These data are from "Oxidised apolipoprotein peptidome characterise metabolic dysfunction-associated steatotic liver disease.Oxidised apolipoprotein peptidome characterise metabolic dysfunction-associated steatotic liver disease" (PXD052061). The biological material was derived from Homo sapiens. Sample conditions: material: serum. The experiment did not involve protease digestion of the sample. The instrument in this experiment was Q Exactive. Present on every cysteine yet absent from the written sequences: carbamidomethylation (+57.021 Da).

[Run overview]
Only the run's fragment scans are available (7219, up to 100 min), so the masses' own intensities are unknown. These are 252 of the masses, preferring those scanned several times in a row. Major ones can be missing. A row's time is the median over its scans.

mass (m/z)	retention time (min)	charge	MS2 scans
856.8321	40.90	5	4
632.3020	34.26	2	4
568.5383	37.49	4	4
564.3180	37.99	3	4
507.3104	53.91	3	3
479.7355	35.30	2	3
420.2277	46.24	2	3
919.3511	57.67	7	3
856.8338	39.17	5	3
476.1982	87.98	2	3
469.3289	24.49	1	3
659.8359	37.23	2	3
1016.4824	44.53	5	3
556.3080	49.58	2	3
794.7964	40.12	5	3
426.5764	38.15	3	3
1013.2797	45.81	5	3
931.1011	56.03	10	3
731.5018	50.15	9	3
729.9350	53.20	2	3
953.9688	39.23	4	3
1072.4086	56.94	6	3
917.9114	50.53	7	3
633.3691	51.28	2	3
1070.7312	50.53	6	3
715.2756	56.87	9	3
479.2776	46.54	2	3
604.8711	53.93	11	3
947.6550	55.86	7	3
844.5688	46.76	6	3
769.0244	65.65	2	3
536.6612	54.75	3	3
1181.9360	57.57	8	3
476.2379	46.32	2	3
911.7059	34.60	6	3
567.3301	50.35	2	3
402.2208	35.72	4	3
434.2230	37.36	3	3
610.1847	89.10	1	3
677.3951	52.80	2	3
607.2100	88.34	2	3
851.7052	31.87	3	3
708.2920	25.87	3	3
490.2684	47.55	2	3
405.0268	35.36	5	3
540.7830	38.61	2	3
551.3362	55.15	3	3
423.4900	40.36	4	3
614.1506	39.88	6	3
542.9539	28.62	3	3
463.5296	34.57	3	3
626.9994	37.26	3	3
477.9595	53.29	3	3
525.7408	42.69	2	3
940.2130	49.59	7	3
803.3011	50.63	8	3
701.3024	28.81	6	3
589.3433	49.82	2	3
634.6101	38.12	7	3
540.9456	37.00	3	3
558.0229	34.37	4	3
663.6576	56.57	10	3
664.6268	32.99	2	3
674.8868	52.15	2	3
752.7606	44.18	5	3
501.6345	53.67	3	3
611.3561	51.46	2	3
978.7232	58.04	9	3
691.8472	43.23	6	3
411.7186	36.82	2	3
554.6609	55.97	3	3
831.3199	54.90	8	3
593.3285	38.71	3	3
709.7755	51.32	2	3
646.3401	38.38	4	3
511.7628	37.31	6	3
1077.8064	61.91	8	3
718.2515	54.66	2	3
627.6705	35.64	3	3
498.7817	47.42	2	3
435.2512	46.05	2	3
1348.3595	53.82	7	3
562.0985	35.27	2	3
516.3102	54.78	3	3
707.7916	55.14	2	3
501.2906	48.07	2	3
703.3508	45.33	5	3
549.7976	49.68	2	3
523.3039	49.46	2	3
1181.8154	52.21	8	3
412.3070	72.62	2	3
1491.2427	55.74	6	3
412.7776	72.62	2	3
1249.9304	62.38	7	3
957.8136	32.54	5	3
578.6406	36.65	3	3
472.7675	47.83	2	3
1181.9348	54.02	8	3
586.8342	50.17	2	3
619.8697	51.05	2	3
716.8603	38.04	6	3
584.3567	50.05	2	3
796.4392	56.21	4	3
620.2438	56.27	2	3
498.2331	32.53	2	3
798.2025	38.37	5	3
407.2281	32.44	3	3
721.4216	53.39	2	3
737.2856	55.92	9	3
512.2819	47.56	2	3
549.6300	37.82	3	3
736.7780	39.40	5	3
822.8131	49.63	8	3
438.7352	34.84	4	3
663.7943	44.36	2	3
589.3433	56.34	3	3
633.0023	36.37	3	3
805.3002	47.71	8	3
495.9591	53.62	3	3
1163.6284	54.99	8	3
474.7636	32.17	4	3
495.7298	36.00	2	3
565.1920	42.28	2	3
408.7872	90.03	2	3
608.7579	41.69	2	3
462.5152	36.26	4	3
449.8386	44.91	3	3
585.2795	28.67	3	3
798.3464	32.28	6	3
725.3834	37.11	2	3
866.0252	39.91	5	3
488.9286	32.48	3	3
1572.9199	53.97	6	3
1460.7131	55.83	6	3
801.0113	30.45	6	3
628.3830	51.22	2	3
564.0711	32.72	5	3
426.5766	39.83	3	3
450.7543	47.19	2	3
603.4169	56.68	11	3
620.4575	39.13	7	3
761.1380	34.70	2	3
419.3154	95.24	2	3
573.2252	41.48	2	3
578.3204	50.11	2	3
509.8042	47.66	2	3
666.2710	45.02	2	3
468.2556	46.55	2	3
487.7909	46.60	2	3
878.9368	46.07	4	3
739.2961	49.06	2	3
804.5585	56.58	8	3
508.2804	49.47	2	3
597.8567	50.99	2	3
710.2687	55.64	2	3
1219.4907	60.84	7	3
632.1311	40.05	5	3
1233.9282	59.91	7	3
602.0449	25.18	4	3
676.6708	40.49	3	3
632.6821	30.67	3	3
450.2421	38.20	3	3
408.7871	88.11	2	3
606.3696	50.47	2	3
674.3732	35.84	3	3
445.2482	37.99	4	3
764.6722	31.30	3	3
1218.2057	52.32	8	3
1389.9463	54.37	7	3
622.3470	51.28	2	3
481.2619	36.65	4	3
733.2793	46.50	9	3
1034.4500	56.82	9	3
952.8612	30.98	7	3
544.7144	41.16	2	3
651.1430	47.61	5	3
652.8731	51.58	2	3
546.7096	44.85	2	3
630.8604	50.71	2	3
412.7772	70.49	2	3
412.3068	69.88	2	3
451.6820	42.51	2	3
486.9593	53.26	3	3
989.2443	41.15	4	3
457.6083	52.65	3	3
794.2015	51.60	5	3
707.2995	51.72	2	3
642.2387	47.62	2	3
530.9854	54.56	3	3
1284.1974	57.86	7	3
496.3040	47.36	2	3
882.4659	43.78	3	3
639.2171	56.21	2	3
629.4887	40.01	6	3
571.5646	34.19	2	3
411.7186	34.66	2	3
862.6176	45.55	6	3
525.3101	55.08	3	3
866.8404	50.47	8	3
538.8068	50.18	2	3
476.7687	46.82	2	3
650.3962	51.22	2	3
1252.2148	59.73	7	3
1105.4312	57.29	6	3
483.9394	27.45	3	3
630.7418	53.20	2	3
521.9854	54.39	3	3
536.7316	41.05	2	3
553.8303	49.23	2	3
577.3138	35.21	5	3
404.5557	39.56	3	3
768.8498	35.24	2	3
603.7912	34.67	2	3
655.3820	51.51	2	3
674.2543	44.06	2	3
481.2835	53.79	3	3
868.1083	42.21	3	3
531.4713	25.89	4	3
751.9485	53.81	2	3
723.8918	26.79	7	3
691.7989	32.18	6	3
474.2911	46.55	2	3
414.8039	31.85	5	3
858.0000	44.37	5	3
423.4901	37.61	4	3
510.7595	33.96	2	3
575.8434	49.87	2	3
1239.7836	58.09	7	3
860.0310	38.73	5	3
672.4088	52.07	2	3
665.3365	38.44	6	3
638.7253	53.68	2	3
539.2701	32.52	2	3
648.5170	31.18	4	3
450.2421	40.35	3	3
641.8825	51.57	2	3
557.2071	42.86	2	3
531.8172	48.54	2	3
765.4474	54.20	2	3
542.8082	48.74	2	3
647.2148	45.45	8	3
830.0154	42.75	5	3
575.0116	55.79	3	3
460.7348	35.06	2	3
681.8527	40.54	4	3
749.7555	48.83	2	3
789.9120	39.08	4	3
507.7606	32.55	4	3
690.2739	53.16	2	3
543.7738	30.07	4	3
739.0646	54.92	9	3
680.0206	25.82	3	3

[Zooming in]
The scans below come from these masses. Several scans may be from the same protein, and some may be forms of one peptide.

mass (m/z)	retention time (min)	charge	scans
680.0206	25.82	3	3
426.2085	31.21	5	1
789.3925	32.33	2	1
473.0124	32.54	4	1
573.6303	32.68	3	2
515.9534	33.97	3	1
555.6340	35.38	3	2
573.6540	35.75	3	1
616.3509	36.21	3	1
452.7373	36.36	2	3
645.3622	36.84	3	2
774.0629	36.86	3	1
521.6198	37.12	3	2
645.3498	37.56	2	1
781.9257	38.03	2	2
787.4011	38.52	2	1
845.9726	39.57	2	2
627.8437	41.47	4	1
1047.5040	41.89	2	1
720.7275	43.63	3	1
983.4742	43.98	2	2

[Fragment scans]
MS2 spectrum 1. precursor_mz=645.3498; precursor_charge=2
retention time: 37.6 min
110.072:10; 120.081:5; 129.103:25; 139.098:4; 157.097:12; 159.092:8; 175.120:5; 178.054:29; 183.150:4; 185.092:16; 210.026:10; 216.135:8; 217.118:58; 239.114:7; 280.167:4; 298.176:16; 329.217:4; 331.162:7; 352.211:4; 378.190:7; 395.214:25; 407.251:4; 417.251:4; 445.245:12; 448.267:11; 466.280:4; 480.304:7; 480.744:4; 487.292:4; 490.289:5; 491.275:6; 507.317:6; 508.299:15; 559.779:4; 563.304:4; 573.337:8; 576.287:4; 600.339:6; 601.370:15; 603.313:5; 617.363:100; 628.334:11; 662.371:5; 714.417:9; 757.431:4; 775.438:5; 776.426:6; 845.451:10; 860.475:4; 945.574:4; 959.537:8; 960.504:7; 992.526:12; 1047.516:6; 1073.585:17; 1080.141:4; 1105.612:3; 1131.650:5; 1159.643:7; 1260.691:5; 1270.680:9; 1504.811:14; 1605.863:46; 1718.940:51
Peptide candidates:
1. SPLFMGKVVNPT (prob. 0.99)
Peak identities: 120.08 [immonium F], 157.10 [a(2)], 185.09 [b(2)], 217.12 [y(2)], 280.17 [b(3)-H2O], 298.18 [b(3)], 331.16 [y(3)], 417.25 [a(4)], 445.25 [b(4)], 576.29 [b(5)], 714.42 [y(7)], 845.45 [y(8)], 860.48 [b(8)], 959.54 [b(9)], 992.53 [y(9)], 1073.59 [b(10)], 1105.61 [y(10)]

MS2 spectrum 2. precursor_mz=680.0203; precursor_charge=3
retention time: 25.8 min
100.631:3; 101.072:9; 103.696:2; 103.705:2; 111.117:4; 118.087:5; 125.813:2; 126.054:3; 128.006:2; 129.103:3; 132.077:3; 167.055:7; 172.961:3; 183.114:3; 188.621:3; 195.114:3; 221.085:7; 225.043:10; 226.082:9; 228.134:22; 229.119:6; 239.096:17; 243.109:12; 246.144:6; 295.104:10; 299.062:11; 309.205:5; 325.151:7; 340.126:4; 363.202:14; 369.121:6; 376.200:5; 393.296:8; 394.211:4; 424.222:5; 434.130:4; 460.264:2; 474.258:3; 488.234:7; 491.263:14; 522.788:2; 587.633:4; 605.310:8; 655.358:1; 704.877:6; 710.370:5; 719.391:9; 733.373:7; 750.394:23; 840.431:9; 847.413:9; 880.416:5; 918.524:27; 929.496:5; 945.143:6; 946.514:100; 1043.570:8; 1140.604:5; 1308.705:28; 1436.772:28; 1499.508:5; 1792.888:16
Peptide candidates:
1. VQEKQHPVPPPAQNQNQV (prob. 0.99)
Peak identities: 101.07 [immonium Q], 118.09 [y(1)], 195.11 [int PP], 228.13 [b(2)], 229.12 [y(2)-NH3], 243.11 [int QN], 246.14 [y(2)], 363.20 [int PPPA], 394.21 [int PPAQ], 424.22 [b(7)(2+)], 491.26 [int PPPAQ], 710.37 [b(13)-NH3(2+)], 733.37 [b(6)-NH3], 750.39 [b(6)], 929.50 [b(8)-NH3], 946.51 [b(8)], 1043.57 [b(9)], 1140.60 [b(10)], 1308.71 [b(12)], 1436.77 [b(13)], 1792.89 [b(16)]

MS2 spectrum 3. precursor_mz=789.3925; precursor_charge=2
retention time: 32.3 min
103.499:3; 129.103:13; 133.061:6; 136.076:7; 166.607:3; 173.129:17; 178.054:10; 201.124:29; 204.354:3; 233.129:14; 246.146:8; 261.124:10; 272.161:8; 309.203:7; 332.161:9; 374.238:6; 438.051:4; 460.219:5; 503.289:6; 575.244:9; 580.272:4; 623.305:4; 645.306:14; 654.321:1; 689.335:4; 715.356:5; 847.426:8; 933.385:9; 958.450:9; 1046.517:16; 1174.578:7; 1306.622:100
Peptide candidates:
1. SLAPYAQDTQEKLN (prob. 0.99)
Peak identities: 133.06 [y(1)], 136.08 [immonium Y], 173.13 [a(2)], 201.12 [b(2)], 233.13 [int PY-CO], 246.15 [y(2)], 261.12 [int PY], 272.16 [b(3)], 332.16 [int APY], 374.24 [y(3)], 460.22 [int PYAQ], 503.29 [y(4)], 575.24 [int PYAQD], 645.31 [y(11)-NH3(2+)], 689.34 [y(12)(2+)], 715.36 [y(6)-NH3], 847.43 [y(7)], 958.45 [y(8)-NH3], 1046.52 [y(9)], 1306.62 [y(11)]

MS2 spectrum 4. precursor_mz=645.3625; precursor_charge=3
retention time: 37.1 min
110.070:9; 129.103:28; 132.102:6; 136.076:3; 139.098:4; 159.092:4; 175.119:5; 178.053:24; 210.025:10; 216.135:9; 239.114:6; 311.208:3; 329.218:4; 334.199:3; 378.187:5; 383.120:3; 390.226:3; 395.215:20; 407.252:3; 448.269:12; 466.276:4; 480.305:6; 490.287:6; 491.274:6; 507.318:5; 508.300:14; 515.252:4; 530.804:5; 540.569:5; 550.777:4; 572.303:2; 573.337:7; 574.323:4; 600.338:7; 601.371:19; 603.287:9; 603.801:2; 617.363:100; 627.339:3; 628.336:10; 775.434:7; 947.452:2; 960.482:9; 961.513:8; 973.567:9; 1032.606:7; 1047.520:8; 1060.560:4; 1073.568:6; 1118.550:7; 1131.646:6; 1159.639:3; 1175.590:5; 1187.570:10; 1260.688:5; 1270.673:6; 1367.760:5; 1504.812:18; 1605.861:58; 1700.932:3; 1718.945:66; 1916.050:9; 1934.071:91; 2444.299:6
Peptide candidates:
1. SKITHRIHWESASLLR (prob. 0.90)
Peak identities: 110.07 [immonium H], 159.09 [immonium W], 175.12 [y(1)], 216.14 [b(2)], 311.21 [b(3)-H2O], 329.22 [b(3)], 395.22 [int THR], 407.25 [int HRI], 508.30 [int ITHR], 775.43 [y(7)], 961.51 [y(8)], 973.57 [b(8)], 1159.64 [b(9)], 1270.67 [b(10)-H2O], 1367.76 [y(11)], 1504.81 [y(12)], 1605.86 [y(13)], 1700.93 [y(14)-H2O], 1718.95 [y(14)], 1934.07 [parent]

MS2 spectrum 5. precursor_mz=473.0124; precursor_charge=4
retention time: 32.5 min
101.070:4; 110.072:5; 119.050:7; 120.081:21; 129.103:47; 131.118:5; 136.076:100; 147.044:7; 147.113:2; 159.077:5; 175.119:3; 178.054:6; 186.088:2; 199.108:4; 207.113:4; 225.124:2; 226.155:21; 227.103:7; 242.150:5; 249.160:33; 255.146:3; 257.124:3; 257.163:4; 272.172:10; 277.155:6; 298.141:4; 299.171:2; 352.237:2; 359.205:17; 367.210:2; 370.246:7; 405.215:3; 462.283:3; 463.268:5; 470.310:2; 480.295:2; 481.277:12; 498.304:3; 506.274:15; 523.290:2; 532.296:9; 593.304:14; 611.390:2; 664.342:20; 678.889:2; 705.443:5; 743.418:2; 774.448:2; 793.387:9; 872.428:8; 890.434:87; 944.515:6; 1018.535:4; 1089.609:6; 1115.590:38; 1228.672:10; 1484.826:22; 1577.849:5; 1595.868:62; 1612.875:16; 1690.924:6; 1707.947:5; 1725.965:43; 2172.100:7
Peptide candidates:
1. YLQGAKIPKPEASFSPR (prob. 0.99)
Peak identities: 101.07 [immonium Q], 120.08 [immonium F], 136.08 [immonium Y], 159.08 [int AS], 175.12 [y(1)], 186.09 [int QG], 199.11 [int PE-CO], 226.16 [int PK], 227.10 [int PE], 242.15 [int LQ], 249.16 [a(2)], 255.15 [y(2)-NH3], 257.12 [int QGA], 257.16 [int GAK], 272.17 [y(2)], 277.16 [b(2)], 298.14 [int PEA], 299.17 [int LQG], 359.21 [y(3)], 370.25 [int GAKI], 405.22 [b(3)], 506.27 [y(4)], 523.29 [int PKPEA], 593.30 [y(5)], 664.34 [y(6)], 678.89 [y(12)(2+)], 774.45 [b(7)], 793.39 [y(7)], 872.43 [y(8)-H2O], 890.43 [y(8)], 1018.54 [y(9)], 1115.59 [y(10)], 1228.67 [y(11)], 1484.83 [y(14)], 1595.87 [y(15)-NH3], 1612.88 [y(15)], 1707.95 [y(16)-H2O], 1725.97 [y(16)]

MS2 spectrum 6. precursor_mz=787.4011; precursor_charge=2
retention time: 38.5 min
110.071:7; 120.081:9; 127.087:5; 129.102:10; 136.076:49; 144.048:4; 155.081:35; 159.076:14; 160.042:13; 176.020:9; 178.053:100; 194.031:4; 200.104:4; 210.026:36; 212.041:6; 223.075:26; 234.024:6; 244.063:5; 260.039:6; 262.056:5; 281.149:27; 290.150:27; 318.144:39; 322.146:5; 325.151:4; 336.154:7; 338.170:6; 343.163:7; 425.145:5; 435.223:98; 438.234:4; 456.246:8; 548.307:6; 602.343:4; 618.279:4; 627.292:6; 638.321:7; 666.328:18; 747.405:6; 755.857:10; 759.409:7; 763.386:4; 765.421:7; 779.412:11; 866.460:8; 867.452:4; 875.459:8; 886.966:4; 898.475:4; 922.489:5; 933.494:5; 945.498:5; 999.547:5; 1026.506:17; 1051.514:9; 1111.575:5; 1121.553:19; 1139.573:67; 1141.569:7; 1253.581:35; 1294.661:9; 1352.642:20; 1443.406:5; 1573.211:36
Peptide candidates:
1. TGTTLKYTCLPGYV (prob. 0.99)
Peak identities: 136.08 [immonium Y], 159.08 [b(2)], 281.15 [y(2)], 318.14 [int PGY], 338.17 [y(3)], 343.16 [b(4)-H2O], 425.15 [int YTC], 435.22 [y(4)], 456.25 [b(5)-H2O], 548.31 [y(5)], 638.32 [b(12)-H2O(2+)], 747.41 [b(7)-H2O], 866.46 [b(8)], 1111.58 [a(10)], 1139.57 [b(10)]

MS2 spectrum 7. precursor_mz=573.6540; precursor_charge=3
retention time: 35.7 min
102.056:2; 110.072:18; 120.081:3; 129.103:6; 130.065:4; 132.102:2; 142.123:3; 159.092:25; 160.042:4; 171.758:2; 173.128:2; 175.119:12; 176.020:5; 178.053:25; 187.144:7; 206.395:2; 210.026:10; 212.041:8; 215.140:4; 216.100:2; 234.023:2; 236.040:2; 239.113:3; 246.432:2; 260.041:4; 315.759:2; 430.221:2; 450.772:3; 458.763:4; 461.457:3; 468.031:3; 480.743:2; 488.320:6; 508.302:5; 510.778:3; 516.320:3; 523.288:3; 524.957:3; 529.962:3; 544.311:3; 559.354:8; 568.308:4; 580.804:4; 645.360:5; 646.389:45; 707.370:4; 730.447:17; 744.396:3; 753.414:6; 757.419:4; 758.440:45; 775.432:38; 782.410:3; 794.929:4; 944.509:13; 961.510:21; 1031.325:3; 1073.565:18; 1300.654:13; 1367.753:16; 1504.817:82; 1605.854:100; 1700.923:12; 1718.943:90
Compared with scan 4, this peptide measures about 215.13 Da lighter. The peaks in common include scan 4's y(1), y(7), y(8), y(11), y(12) and y(13). Moved by the same mass: that scan's b(8) to 758.44 (b(6) here).
Peptide candidates:
1. ITHRIHWESASLLR (prob. 0.99)
Peak identities: 102.06 [immonium E], 110.07 [immonium H], 159.09 [immonium W], 175.12 [y(1)], 187.14 [a(2)], 215.14 [b(2)], 239.11 [int TH], 488.32 [y(4)], 508.30 [b(4)], 544.31 [int HRIH], 559.35 [y(5)], 580.80 [b(9)(2+)], 646.39 [y(6)], 707.37 [b(12)-H2O(2+)], 730.45 [a(6)], 744.40 [y(12)-NH3(2+)], 757.42 [y(7)-H2O], 758.44 [b(6)], 775.43 [y(7)], 794.93 [y(13)-NH3(2+)], 961.51 [y(8)], 1073.57 [b(8)], 1300.65 [b(11)-H2O], 1367.75 [y(11)], 1504.82 [y(12)], 1605.85 [y(13)], 1718.94 [parent]

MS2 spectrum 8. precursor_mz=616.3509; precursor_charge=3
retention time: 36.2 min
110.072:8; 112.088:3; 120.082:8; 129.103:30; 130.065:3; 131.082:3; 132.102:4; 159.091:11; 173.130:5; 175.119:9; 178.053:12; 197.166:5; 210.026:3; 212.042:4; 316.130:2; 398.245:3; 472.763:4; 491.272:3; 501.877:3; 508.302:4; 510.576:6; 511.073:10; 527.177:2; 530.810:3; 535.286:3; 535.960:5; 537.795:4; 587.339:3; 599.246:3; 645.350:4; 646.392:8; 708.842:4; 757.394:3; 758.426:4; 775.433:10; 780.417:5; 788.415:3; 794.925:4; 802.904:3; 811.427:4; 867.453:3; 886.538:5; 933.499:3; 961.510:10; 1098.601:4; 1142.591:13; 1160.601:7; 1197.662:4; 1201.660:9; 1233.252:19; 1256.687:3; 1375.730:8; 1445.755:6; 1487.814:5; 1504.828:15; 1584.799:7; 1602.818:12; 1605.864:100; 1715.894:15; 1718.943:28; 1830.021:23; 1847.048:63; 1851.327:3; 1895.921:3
Against scan 4, this peptide measures about 87.03 Da lighter. Recurring here: that scan's y(1), y(7), y(8), y(12), y(13) and y(14). Shifted by that mass: that scan's b(8) to 886.54 (b(7) here).
Peptide candidates:
1. KITHRIHWESASLLR (prob. 0.99)
Peak identities: 110.07 [immonium H], 112.09 [immonium R-NH3], 159.09 [immonium W], 175.12 [y(1)], 508.30 [int ITHR], 535.96 [y(13)(3+)], 646.39 [y(6)], 775.43 [y(7)], 794.93 [y(13)-NH3(2+)], 886.54 [b(7)], 961.51 [y(8)], 1201.66 [b(9)], 1504.83 [y(12)], 1605.86 [y(13)], 1718.94 [y(14)], 1847.05 [parent]

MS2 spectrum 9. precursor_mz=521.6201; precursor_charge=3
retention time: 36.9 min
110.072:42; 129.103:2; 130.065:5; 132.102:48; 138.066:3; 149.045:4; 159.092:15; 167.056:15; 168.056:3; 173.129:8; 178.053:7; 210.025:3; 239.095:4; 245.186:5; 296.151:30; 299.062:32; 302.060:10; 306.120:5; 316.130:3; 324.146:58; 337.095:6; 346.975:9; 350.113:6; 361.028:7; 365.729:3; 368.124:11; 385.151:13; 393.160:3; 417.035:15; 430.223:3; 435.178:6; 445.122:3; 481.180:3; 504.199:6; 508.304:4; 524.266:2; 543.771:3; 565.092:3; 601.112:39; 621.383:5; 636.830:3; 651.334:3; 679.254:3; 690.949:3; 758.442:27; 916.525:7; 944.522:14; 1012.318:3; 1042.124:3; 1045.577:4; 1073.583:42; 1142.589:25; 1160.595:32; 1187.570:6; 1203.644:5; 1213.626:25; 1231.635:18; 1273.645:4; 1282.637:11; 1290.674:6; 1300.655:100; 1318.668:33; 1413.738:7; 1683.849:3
Peptide candidates:
1. ITHRIHWESASLL (prob. 0.99)
Peak identities: 110.07 [immonium H], 132.10 [y(1)], 159.09 [immonium W], 245.19 [y(2)], 296.15 [int HW-CO], 316.13 [int WE], 324.15 [int HW], 508.30 [b(4)], 621.38 [b(5)], 758.44 [b(6)], 916.53 [a(7)], 944.52 [b(7)], 1142.59 [b(9)-H2O], 1160.60 [b(9)], 1203.64 [a(10)], 1213.63 [b(10)-H2O], 1231.64 [b(10)], 1290.67 [a(11)], 1300.66 [b(11)-H2O], 1318.67 [b(11)], 1413.74 [b(12)-H2O]

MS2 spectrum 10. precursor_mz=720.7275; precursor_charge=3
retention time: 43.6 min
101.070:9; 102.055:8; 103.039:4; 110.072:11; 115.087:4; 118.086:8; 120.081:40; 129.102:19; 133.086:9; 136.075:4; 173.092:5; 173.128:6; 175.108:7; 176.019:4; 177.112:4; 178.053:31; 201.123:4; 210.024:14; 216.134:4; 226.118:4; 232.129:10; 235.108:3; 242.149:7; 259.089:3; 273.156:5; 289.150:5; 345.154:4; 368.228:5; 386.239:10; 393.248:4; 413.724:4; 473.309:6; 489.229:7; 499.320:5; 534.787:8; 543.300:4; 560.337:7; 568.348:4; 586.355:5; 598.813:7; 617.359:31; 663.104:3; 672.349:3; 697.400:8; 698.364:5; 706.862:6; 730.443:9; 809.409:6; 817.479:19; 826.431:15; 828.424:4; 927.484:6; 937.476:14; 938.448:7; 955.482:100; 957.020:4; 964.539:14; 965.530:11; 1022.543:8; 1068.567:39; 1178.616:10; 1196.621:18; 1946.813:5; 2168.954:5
Peptide candidates:
1. QIRGLEEELQFSLGSKINV (prob. 0.99)
Peak identities: 101.07 [a(1)], 102.06 [immonium E], 118.09 [y(1)], 120.08 [immonium F], 173.13 [int SL-CO], 201.12 [int SL], 216.13 [int SK], 232.13 [y(2)], 235.11 [int FS], 242.15 [b(2)], 273.16 [int GSK], 386.24 [int LGSK], 413.72 [b(7)(2+)], 473.31 [y(4)], 534.79 [b(9)(2+)], 560.34 [y(5)], 568.35 [b(5)], 598.81 [b(10)(2+)], 617.36 [y(6)], 672.35 [b(11)(2+)], 697.40 [b(6)], 706.86 [b(12)-H2O(2+)], 730.44 [y(7)], 809.41 [b(7)-NH3], 817.48 [y(8)], 826.43 [b(7)], 927.48 [a(8)], 937.48 [b(8)-H2O], 938.45 [b(8)-NH3], 955.48 [b(8)], 964.54 [y(9)], 1068.57 [b(9)], 1178.62 [b(10)-H2O], 1196.62 [b(10)]

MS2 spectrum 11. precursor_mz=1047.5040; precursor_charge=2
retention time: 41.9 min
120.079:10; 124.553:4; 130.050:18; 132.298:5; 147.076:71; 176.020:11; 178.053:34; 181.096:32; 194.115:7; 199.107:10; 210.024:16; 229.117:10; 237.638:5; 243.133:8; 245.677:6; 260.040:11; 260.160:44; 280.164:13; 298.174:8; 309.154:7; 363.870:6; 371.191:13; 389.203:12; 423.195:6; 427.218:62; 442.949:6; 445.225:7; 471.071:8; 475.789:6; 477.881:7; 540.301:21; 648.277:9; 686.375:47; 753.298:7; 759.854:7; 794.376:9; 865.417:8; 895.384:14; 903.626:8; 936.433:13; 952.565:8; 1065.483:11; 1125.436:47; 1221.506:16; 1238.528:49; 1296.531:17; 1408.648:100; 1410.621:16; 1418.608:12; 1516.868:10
Peptide candidates:
1. AVPPNNSNAAEDDLPTVELQ (prob. 0.90)
Peak identities: 130.05 [y(1)-NH3], 147.08 [y(1)], 243.13 [y(2)-NH3], 260.16 [y(2)], 280.16 [int PTV-H2O], 298.17 [int PTV], 309.15 [int PPN], 371.19 [y(3)-H2O], 389.20 [y(3)], 423.20 [int PPNN], 427.22 [int DLPT], 540.30 [int PTVEL], 686.38 [y(6)], 794.38 [b(8)], 865.42 [b(9)], 1065.48 [b(11)], 1408.65 [b(14)]

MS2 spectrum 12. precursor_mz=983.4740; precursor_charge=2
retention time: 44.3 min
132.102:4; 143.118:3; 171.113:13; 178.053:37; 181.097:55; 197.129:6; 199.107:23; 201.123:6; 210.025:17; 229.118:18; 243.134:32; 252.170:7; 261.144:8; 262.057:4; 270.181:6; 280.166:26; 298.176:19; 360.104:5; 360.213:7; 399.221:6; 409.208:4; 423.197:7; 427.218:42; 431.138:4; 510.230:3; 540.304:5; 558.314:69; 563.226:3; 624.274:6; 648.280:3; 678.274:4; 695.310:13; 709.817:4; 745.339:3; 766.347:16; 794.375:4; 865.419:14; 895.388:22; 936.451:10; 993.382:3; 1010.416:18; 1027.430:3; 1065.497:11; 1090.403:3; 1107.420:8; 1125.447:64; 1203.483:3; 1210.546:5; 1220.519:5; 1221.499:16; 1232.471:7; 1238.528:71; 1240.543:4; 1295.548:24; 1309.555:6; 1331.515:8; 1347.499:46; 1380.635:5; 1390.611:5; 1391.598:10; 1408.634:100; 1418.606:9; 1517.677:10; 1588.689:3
Compared with scan 11, the neutral mass is about 128.06 Da lighter. Recurring here: scan 11's b(8), b(9), b(11) and b(14). Shifted by that mass: scan 11's y(2) to 132.10 (y(1) here), y(3) to 261.14 (y(2) here), y(6) to 558.31 (y(5) here).
Peptide candidates:
1. AVPPNNSNAAEDDLPTVEL (prob. 0.99)
Peak identities: 132.10 [y(1)], 143.12 [a(2)], 171.11 [b(2)], 243.13 [y(2)-H2O], 261.14 [y(2)], 280.17 [int PTV-H2O], 298.18 [int PTV], 360.10 [int EDD], 360.21 [y(3)], 423.20 [int PPNN], 427.22 [int DLPT], 431.14 [int AEDD], 510.23 [int PPNNS], 540.30 [y(5)-H2O], 558.31 [y(5)], 624.27 [int PPNNSN], 794.38 [b(8)], 865.42 [b(9)], 936.45 [b(10)], 1065.50 [b(11)], 1295.55 [b(13)], 1380.64 [a(14)], 1390.61 [b(14)-H2O], 1391.60 [b(14)-NH3], 1408.63 [b(14)]

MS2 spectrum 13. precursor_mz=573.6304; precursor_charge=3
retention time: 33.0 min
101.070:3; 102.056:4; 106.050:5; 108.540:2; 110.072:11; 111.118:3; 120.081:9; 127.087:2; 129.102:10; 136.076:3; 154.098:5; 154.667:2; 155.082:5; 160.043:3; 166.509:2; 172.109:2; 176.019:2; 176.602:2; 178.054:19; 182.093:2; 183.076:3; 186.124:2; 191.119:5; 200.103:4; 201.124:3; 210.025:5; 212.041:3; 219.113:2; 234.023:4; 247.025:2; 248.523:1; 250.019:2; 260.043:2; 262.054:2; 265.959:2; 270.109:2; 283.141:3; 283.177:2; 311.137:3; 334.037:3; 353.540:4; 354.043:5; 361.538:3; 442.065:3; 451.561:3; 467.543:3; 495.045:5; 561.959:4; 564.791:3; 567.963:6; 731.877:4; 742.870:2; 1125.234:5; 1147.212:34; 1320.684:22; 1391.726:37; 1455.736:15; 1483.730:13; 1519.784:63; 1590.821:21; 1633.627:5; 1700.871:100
Peptide candidates:
1. QAGAAGSRMNFRPGVLS (prob. 0.90)
Peak identities: 101.07 [a(1)], 106.05 [y(1)], 120.08 [immonium F], 172.11 [a(2)], 182.09 [b(2)-H2O], 183.08 [b(2)-NH3], 200.10 [b(2)], 201.12 [y(2)-H2O], 311.14 [b(4)-NH3], 1320.68 [y(12)], 1391.73 [y(13)], 1483.73 [b(15)-NH3], 1519.78 [y(15)], 1590.82 [y(16)]

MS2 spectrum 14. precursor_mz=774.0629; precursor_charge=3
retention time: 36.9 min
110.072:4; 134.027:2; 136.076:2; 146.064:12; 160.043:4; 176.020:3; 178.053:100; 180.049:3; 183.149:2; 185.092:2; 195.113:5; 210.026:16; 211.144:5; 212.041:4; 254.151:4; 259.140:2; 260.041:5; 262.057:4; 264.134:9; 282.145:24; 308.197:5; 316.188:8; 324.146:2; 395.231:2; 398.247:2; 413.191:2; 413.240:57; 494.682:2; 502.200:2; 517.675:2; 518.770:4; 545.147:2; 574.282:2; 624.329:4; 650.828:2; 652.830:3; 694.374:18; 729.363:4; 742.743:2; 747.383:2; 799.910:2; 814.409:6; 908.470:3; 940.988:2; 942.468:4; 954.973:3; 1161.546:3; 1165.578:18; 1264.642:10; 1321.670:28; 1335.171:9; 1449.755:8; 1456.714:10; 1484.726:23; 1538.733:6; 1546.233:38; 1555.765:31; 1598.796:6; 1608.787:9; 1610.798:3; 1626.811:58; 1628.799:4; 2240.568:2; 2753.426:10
Peptide candidates:
1. QLRPEHFQEVGYAAPPSPPLS (prob. 0.99)
Peak identities: 110.07 [immonium H], 136.08 [immonium Y], 183.15 [int PL-CO], 185.09 [int PS], 195.11 [int PP], 211.14 [int PL], 264.13 [int PPS-H2O], 282.15 [int PPS], 308.20 [int PPL], 316.19 [y(3)], 395.23 [y(4)-H2O], 398.25 [b(3)], 413.19 [int HFQ], 413.24 [y(4)], 518.77 [b(8)(2+)], 574.28 [b(9)-H2O(2+)], 652.83 [b(11)-NH3(2+)], 694.37 [y(7)], 908.47 [b(7)], 1165.58 [b(9)], 1264.64 [b(10)], 1321.67 [b(11)], 1484.73 [b(12)], 1538.73 [b(13)-NH3], 1555.77 [b(13)], 1608.79 [b(14)-H2O], 1626.81 [b(14)]

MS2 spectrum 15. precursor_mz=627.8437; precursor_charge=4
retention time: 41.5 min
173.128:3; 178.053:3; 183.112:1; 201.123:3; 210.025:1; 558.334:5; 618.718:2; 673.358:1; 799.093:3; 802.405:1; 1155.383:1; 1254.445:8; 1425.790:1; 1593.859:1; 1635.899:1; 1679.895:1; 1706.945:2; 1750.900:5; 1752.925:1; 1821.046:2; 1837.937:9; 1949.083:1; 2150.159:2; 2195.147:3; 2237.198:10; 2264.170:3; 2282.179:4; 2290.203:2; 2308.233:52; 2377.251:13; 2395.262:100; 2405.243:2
Peptide candidates:
1. ISASAEELRQRLAPLAEDVRGNL (prob. 0.99)
Peak identities: 173.13 [a(2)], 183.11 [b(2)-H2O], 201.12 [b(2)], 558.33 [y(5)], 673.36 [y(6)], 799.09 [y(22)(3+)], 802.41 [y(7)], 1425.79 [b(13)], 1706.95 [b(16)], 1821.05 [y(16)], 2150.16 [y(19)], 2237.20 [y(20)], 2290.20 [y(21)-H2O], 2308.23 [y(21)], 2377.25 [b(22)], 2395.26 [y(22)]

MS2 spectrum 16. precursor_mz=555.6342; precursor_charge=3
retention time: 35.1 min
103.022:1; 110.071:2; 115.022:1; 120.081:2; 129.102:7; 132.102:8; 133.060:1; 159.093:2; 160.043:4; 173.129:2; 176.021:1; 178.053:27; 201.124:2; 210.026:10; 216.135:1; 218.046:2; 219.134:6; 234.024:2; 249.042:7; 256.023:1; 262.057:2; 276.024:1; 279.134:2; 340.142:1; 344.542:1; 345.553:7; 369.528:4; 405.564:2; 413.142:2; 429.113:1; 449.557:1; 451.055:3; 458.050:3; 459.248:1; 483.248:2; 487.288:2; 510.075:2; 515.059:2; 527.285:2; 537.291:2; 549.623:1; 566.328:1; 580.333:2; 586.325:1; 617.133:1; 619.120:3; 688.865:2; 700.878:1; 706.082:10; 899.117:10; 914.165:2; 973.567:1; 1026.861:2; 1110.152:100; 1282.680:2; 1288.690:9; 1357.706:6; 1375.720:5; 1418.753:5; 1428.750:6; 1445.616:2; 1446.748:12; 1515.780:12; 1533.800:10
Peptide candidates:
1. SKITHRIHWESASL (prob. 0.99)
Peak identities: 110.07 [immonium H], 132.10 [y(1)], 159.09 [immonium W], 201.12 [y(2)-H2O], 216.14 [b(2)], 219.13 [y(2)], 487.29 [b(8)(2+)], 549.62 [parent-H2O(3+)], 580.33 [b(9)(2+)], 973.57 [b(8)], 1288.69 [b(10)], 1357.71 [b(11)-H2O], 1375.72 [b(11)], 1428.75 [b(12)-H2O], 1446.75 [b(12)], 1515.78 [b(13)-H2O], 1533.80 [b(13)]

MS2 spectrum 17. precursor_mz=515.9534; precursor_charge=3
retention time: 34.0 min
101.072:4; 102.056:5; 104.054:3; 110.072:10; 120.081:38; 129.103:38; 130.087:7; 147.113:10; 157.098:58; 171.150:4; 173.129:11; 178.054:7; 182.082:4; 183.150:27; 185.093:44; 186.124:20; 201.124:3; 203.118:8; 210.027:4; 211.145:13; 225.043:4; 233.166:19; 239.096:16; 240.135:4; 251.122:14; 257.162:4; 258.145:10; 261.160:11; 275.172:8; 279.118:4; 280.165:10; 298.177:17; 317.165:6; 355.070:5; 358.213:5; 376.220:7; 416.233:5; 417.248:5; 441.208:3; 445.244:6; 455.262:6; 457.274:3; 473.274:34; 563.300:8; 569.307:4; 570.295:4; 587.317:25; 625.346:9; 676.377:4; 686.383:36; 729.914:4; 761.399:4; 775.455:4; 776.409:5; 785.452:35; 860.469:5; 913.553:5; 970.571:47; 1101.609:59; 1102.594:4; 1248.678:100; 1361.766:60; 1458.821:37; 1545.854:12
Compared with scan 1, the neutral mass is about 256.15 Da heavier. The peaks in common include scan 1's b(2), b(3), b(4) and b(8). Shifted by that mass: scan 1's y(2) to 473.27 (y(4) here), y(3) to 587.32 (y(5) here), y(7) to 970.57 (y(9) here), y(8) to 1101.61 (y(10) here), y(9) to 1248.68 (y(11) here).
Peptide candidates:
1. SPLFMGKVVNPTQK (prob. 0.99)
Peak identities: 101.07 [immonium Q], 104.05 [immonium M], 120.08 [immonium F], 129.10 [y(1)-H2O], 130.09 [y(1)-NH3], 147.11 [y(1)], 157.10 [a(2)], 183.15 [int PL-CO], 185.09 [b(2)], 186.12 [int GK], 211.15 [int PL], 233.17 [int LF-CO], 251.12 [int FM-CO], 257.16 [y(2)-H2O], 258.15 [y(2)-NH3], 261.16 [int LF], 275.17 [y(2)], 279.12 [int FM], 280.17 [b(3)-H2O], 298.18 [b(3)], 317.17 [int MGK], 358.21 [y(3)-H2O], 376.22 [y(3)], 416.23 [int MGKV], 417.25 [a(4)], 441.21 [int NPTQ], 445.24 [b(4)], 455.26 [y(4)-H2O], 457.27 [y(8)(2+)], 473.27 [y(4)], 569.31 [y(5)-H2O], 570.30 [y(5)-NH3], 587.32 [y(5)], 686.38 [y(6)], 729.91 [y(13)(2+)], 761.40 [b(7)], 785.45 [y(7)], 860.47 [b(8)], 913.55 [y(8)], 970.57 [y(9)], 1101.61 [y(10)], 1248.68 [y(11)], 1361.77 [y(12)], 1458.82 [y(13)], 1545.85 [parent]

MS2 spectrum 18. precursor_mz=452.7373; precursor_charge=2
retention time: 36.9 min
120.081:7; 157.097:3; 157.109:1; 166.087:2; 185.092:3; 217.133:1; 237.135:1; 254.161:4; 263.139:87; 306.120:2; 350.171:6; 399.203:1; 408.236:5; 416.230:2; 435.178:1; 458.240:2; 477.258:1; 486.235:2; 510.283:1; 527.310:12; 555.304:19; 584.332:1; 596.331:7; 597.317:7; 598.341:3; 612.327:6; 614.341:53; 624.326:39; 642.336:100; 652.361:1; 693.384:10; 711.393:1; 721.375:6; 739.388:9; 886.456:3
Peptide candidates:
1. RPPGFSPF (prob. 0.90)
Peak identities: 120.08 [immonium F], 157.10 [int SP-CO], 166.09 [y(1)], 185.09 [int SP], 237.14 [b(2)-NH3], 254.16 [b(2)], 263.14 [y(2)], 350.17 [y(3)], 399.20 [int PPGF], 408.24 [b(4)], 486.24 [int PPGFS], 527.31 [a(5)], 555.30 [b(5)], 614.34 [a(6)], 624.33 [b(6)-H2O], 642.34 [b(6)], 711.39 [a(7)], 721.38 [b(7)-H2O], 739.39 [b(7)]

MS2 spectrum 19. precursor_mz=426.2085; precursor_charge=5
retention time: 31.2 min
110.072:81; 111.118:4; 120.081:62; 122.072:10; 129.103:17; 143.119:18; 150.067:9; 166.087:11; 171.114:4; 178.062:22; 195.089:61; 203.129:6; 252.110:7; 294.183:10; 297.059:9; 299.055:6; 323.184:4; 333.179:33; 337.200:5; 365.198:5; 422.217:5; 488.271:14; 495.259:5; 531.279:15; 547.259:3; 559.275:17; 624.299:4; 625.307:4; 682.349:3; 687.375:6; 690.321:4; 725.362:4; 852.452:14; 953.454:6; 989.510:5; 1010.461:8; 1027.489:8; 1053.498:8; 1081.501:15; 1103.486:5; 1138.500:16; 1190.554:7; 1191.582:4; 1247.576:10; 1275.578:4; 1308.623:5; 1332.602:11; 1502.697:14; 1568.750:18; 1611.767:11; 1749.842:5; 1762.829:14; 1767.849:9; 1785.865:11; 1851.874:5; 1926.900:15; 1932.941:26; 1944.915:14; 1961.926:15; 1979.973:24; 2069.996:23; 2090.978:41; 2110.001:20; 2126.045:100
Peptide candidates:
1. GHGLGHGHEQQHGLGHGHKF (prob. 0.99)
Peak identities: 110.07 [immonium H], 120.08 [immonium F], 143.12 [int GL-CO], 166.09 [y(1)], 171.11 [int GL], 195.09 [b(2)], 252.11 [b(3)], 294.18 [y(2)], 323.18 [int GHK], 337.20 [a(4)], 365.20 [b(4)], 422.22 [b(5)], 495.26 [y(9)(2+)], 531.28 [a(6)], 547.26 [b(16)(3+)], 559.28 [b(6)], 682.35 [y(6)], 852.45 [y(8)], 989.51 [y(9)], 1010.46 [b(10)], 1247.58 [a(12)], 1275.58 [b(12)], 1332.60 [b(13)], 1502.70 [b(15)], 1568.75 [y(14)], 1762.83 [y(16)], 1932.94 [y(18)], 1944.92 [b(19)-NH3], 1961.93 [b(19)], 2070.00 [y(19)]

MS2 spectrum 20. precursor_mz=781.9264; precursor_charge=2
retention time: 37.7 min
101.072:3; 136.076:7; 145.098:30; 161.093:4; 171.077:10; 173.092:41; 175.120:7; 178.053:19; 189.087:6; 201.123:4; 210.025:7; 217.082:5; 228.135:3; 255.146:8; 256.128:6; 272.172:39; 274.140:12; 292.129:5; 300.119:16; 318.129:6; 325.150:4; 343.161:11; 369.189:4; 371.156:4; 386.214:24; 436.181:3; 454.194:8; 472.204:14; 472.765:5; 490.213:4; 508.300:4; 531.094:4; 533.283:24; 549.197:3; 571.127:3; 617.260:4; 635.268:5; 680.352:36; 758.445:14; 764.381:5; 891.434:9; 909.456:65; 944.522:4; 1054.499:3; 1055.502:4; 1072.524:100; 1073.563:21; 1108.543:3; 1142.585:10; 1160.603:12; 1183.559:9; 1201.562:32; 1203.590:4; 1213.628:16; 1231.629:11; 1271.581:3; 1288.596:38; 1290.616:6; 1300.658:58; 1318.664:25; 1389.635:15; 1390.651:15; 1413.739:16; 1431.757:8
Same neutral mass as scan 9, in a different charge state. The peaks in common include scan 9's b(4), b(6), b(7), b(9), b(10) and b(11).
Peptide candidates:
1. ITHRIHWESASLL (prob. 0.99)
Peak identities: 472.77 [b(7)(2+)], 508.30 [b(4)], 758.45 [b(6)], 944.52 [b(7)], 1073.56 [b(8)], 1142.59 [b(9)-H2O], 1160.60 [b(9)], 1213.63 [b(10)-H2O], 1231.63 [b(10)], 1300.66 [b(11)-H2O], 1318.66 [b(11)], 1413.74 [b(12)-H2O], 1431.76 [b(12)]

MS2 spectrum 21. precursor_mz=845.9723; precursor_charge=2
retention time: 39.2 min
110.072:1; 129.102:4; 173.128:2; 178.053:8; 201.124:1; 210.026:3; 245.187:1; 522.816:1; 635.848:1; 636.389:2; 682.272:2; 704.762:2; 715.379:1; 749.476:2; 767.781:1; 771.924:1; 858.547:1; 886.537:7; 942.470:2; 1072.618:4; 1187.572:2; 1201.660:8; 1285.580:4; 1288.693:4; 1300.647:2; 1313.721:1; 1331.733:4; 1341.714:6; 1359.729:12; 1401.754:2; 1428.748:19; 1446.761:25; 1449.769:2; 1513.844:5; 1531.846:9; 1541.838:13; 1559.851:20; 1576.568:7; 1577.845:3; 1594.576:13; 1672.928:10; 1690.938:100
Against scan 9, the neutral mass is about 128.09 Da heavier. Shared peaks include that scan's y(2). Shifted by that mass: that scan's b(4) to 636.39 (b(5) here), b(5) to 749.48 (b(6) here), b(6) to 886.54 (b(7) here), b(7) to 1072.62 (b(8) here), b(9) to 1288.69 (b(10) here).
Peptide candidates:
1. KITHRIHWESASLL (prob. 0.99)
Peak identities: 110.07 [immonium H], 173.13 [int SL-CO], 201.12 [int SL], 245.19 [y(2)], 635.85 [b(10)-H2O(2+)], 636.39 [b(5)], 749.48 [b(6)], 858.55 [a(7)], 886.54 [b(7)], 942.47 [y(8)], 1072.62 [b(8)], 1201.66 [b(9)], 1288.69 [b(10)], 1331.73 [a(11)], 1341.71 [b(11)-H2O], 1359.73 [b(11)], 1428.75 [b(12)-H2O], 1446.76 [b(12)], 1449.77 [y(12)], 1531.85 [a(13)], 1541.84 [b(13)-H2O], 1559.85 [b(13)], 1690.94 [parent]

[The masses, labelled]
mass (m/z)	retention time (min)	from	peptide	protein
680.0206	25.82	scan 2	VQEKQHPVPPPAQNQNQV	ZYX
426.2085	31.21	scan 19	GHGLGHGHEQQHGLGHGHKF	KNG1
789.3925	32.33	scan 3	SLAPYAQDTQEKLN	APOA4
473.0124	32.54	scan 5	YLQGAKIPKPEASFSPR	ITIH4
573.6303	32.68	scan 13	QAGAAGSRMNFRPGVLS	ITIH4
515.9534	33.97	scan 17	SPLFMGKVVNPTQK	SERPINA1
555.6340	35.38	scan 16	SKITHRIHWESASL	C3
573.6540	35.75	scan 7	ITHRIHWESASLLR	C3
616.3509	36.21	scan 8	KITHRIHWESASLLR	C3
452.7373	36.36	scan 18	RPPGFSPF	KNG1
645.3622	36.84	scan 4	SKITHRIHWESASLLR	C3
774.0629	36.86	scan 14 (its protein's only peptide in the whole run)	QLRPEHFQEVGYAAPPSPPLS	ECM1 (rests on one peptide)
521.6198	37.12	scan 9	ITHRIHWESASLL	C3
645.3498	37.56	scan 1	SPLFMGKVVNPT	SERPINA1
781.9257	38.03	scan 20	ITHRIHWESASLL	C3
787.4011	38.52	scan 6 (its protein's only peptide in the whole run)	TGTTLKYTCLPGYV	C4BPA (rests on one peptide)
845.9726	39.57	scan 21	KITHRIHWESASLL	C3
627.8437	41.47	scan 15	ISASAEELRQRLAPLAEDVRGNL	APOA4
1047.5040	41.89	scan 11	AVPPNNSNAAEDDLPTVELQ	F13A1
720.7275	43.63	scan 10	QIRGLEEELQFSLGSKINV	C4A (or a close relative)
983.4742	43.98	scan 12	AVPPNNSNAAEDDLPTVEL	F13A1

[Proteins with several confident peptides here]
- Scans 1 and 17: 2 peptides of Alpha-1-antitrypsin (SERPINA1, P01009). These scans cover residues 405-418 of its 418 residues.
- Scans 3 and 15: 2 peptides of Apolipoprotein A-IV (APOA4, P06727). These scans cover residues 222-235 and 256-278 of its 396 residues.
- Scans 4, 7, 8, 9, 16, 20 and 21: 6 peptides of Complement C3 (C3, P01024). These scans cover residues 1305-1320 of its 1663 residues.
- Scans 5 and 13: 2 peptides of Inter-alpha-trypsin inhibitor heavy chain H4 (ITIH4, Q14624). These scans cover residues 628-644 and 650-666 of its 930 residues.
- Scans 11 and 12: 2 peptides of Coagulation factor XIII A chain (F13A1, P00488). These scans cover residues 14-33 of its 732 residues.
- Scans 18 and 19: 2 peptides of Kininogen-1 (KNG1, P01042). These scans cover residues 381-388 and 458-477 of its 644 residues.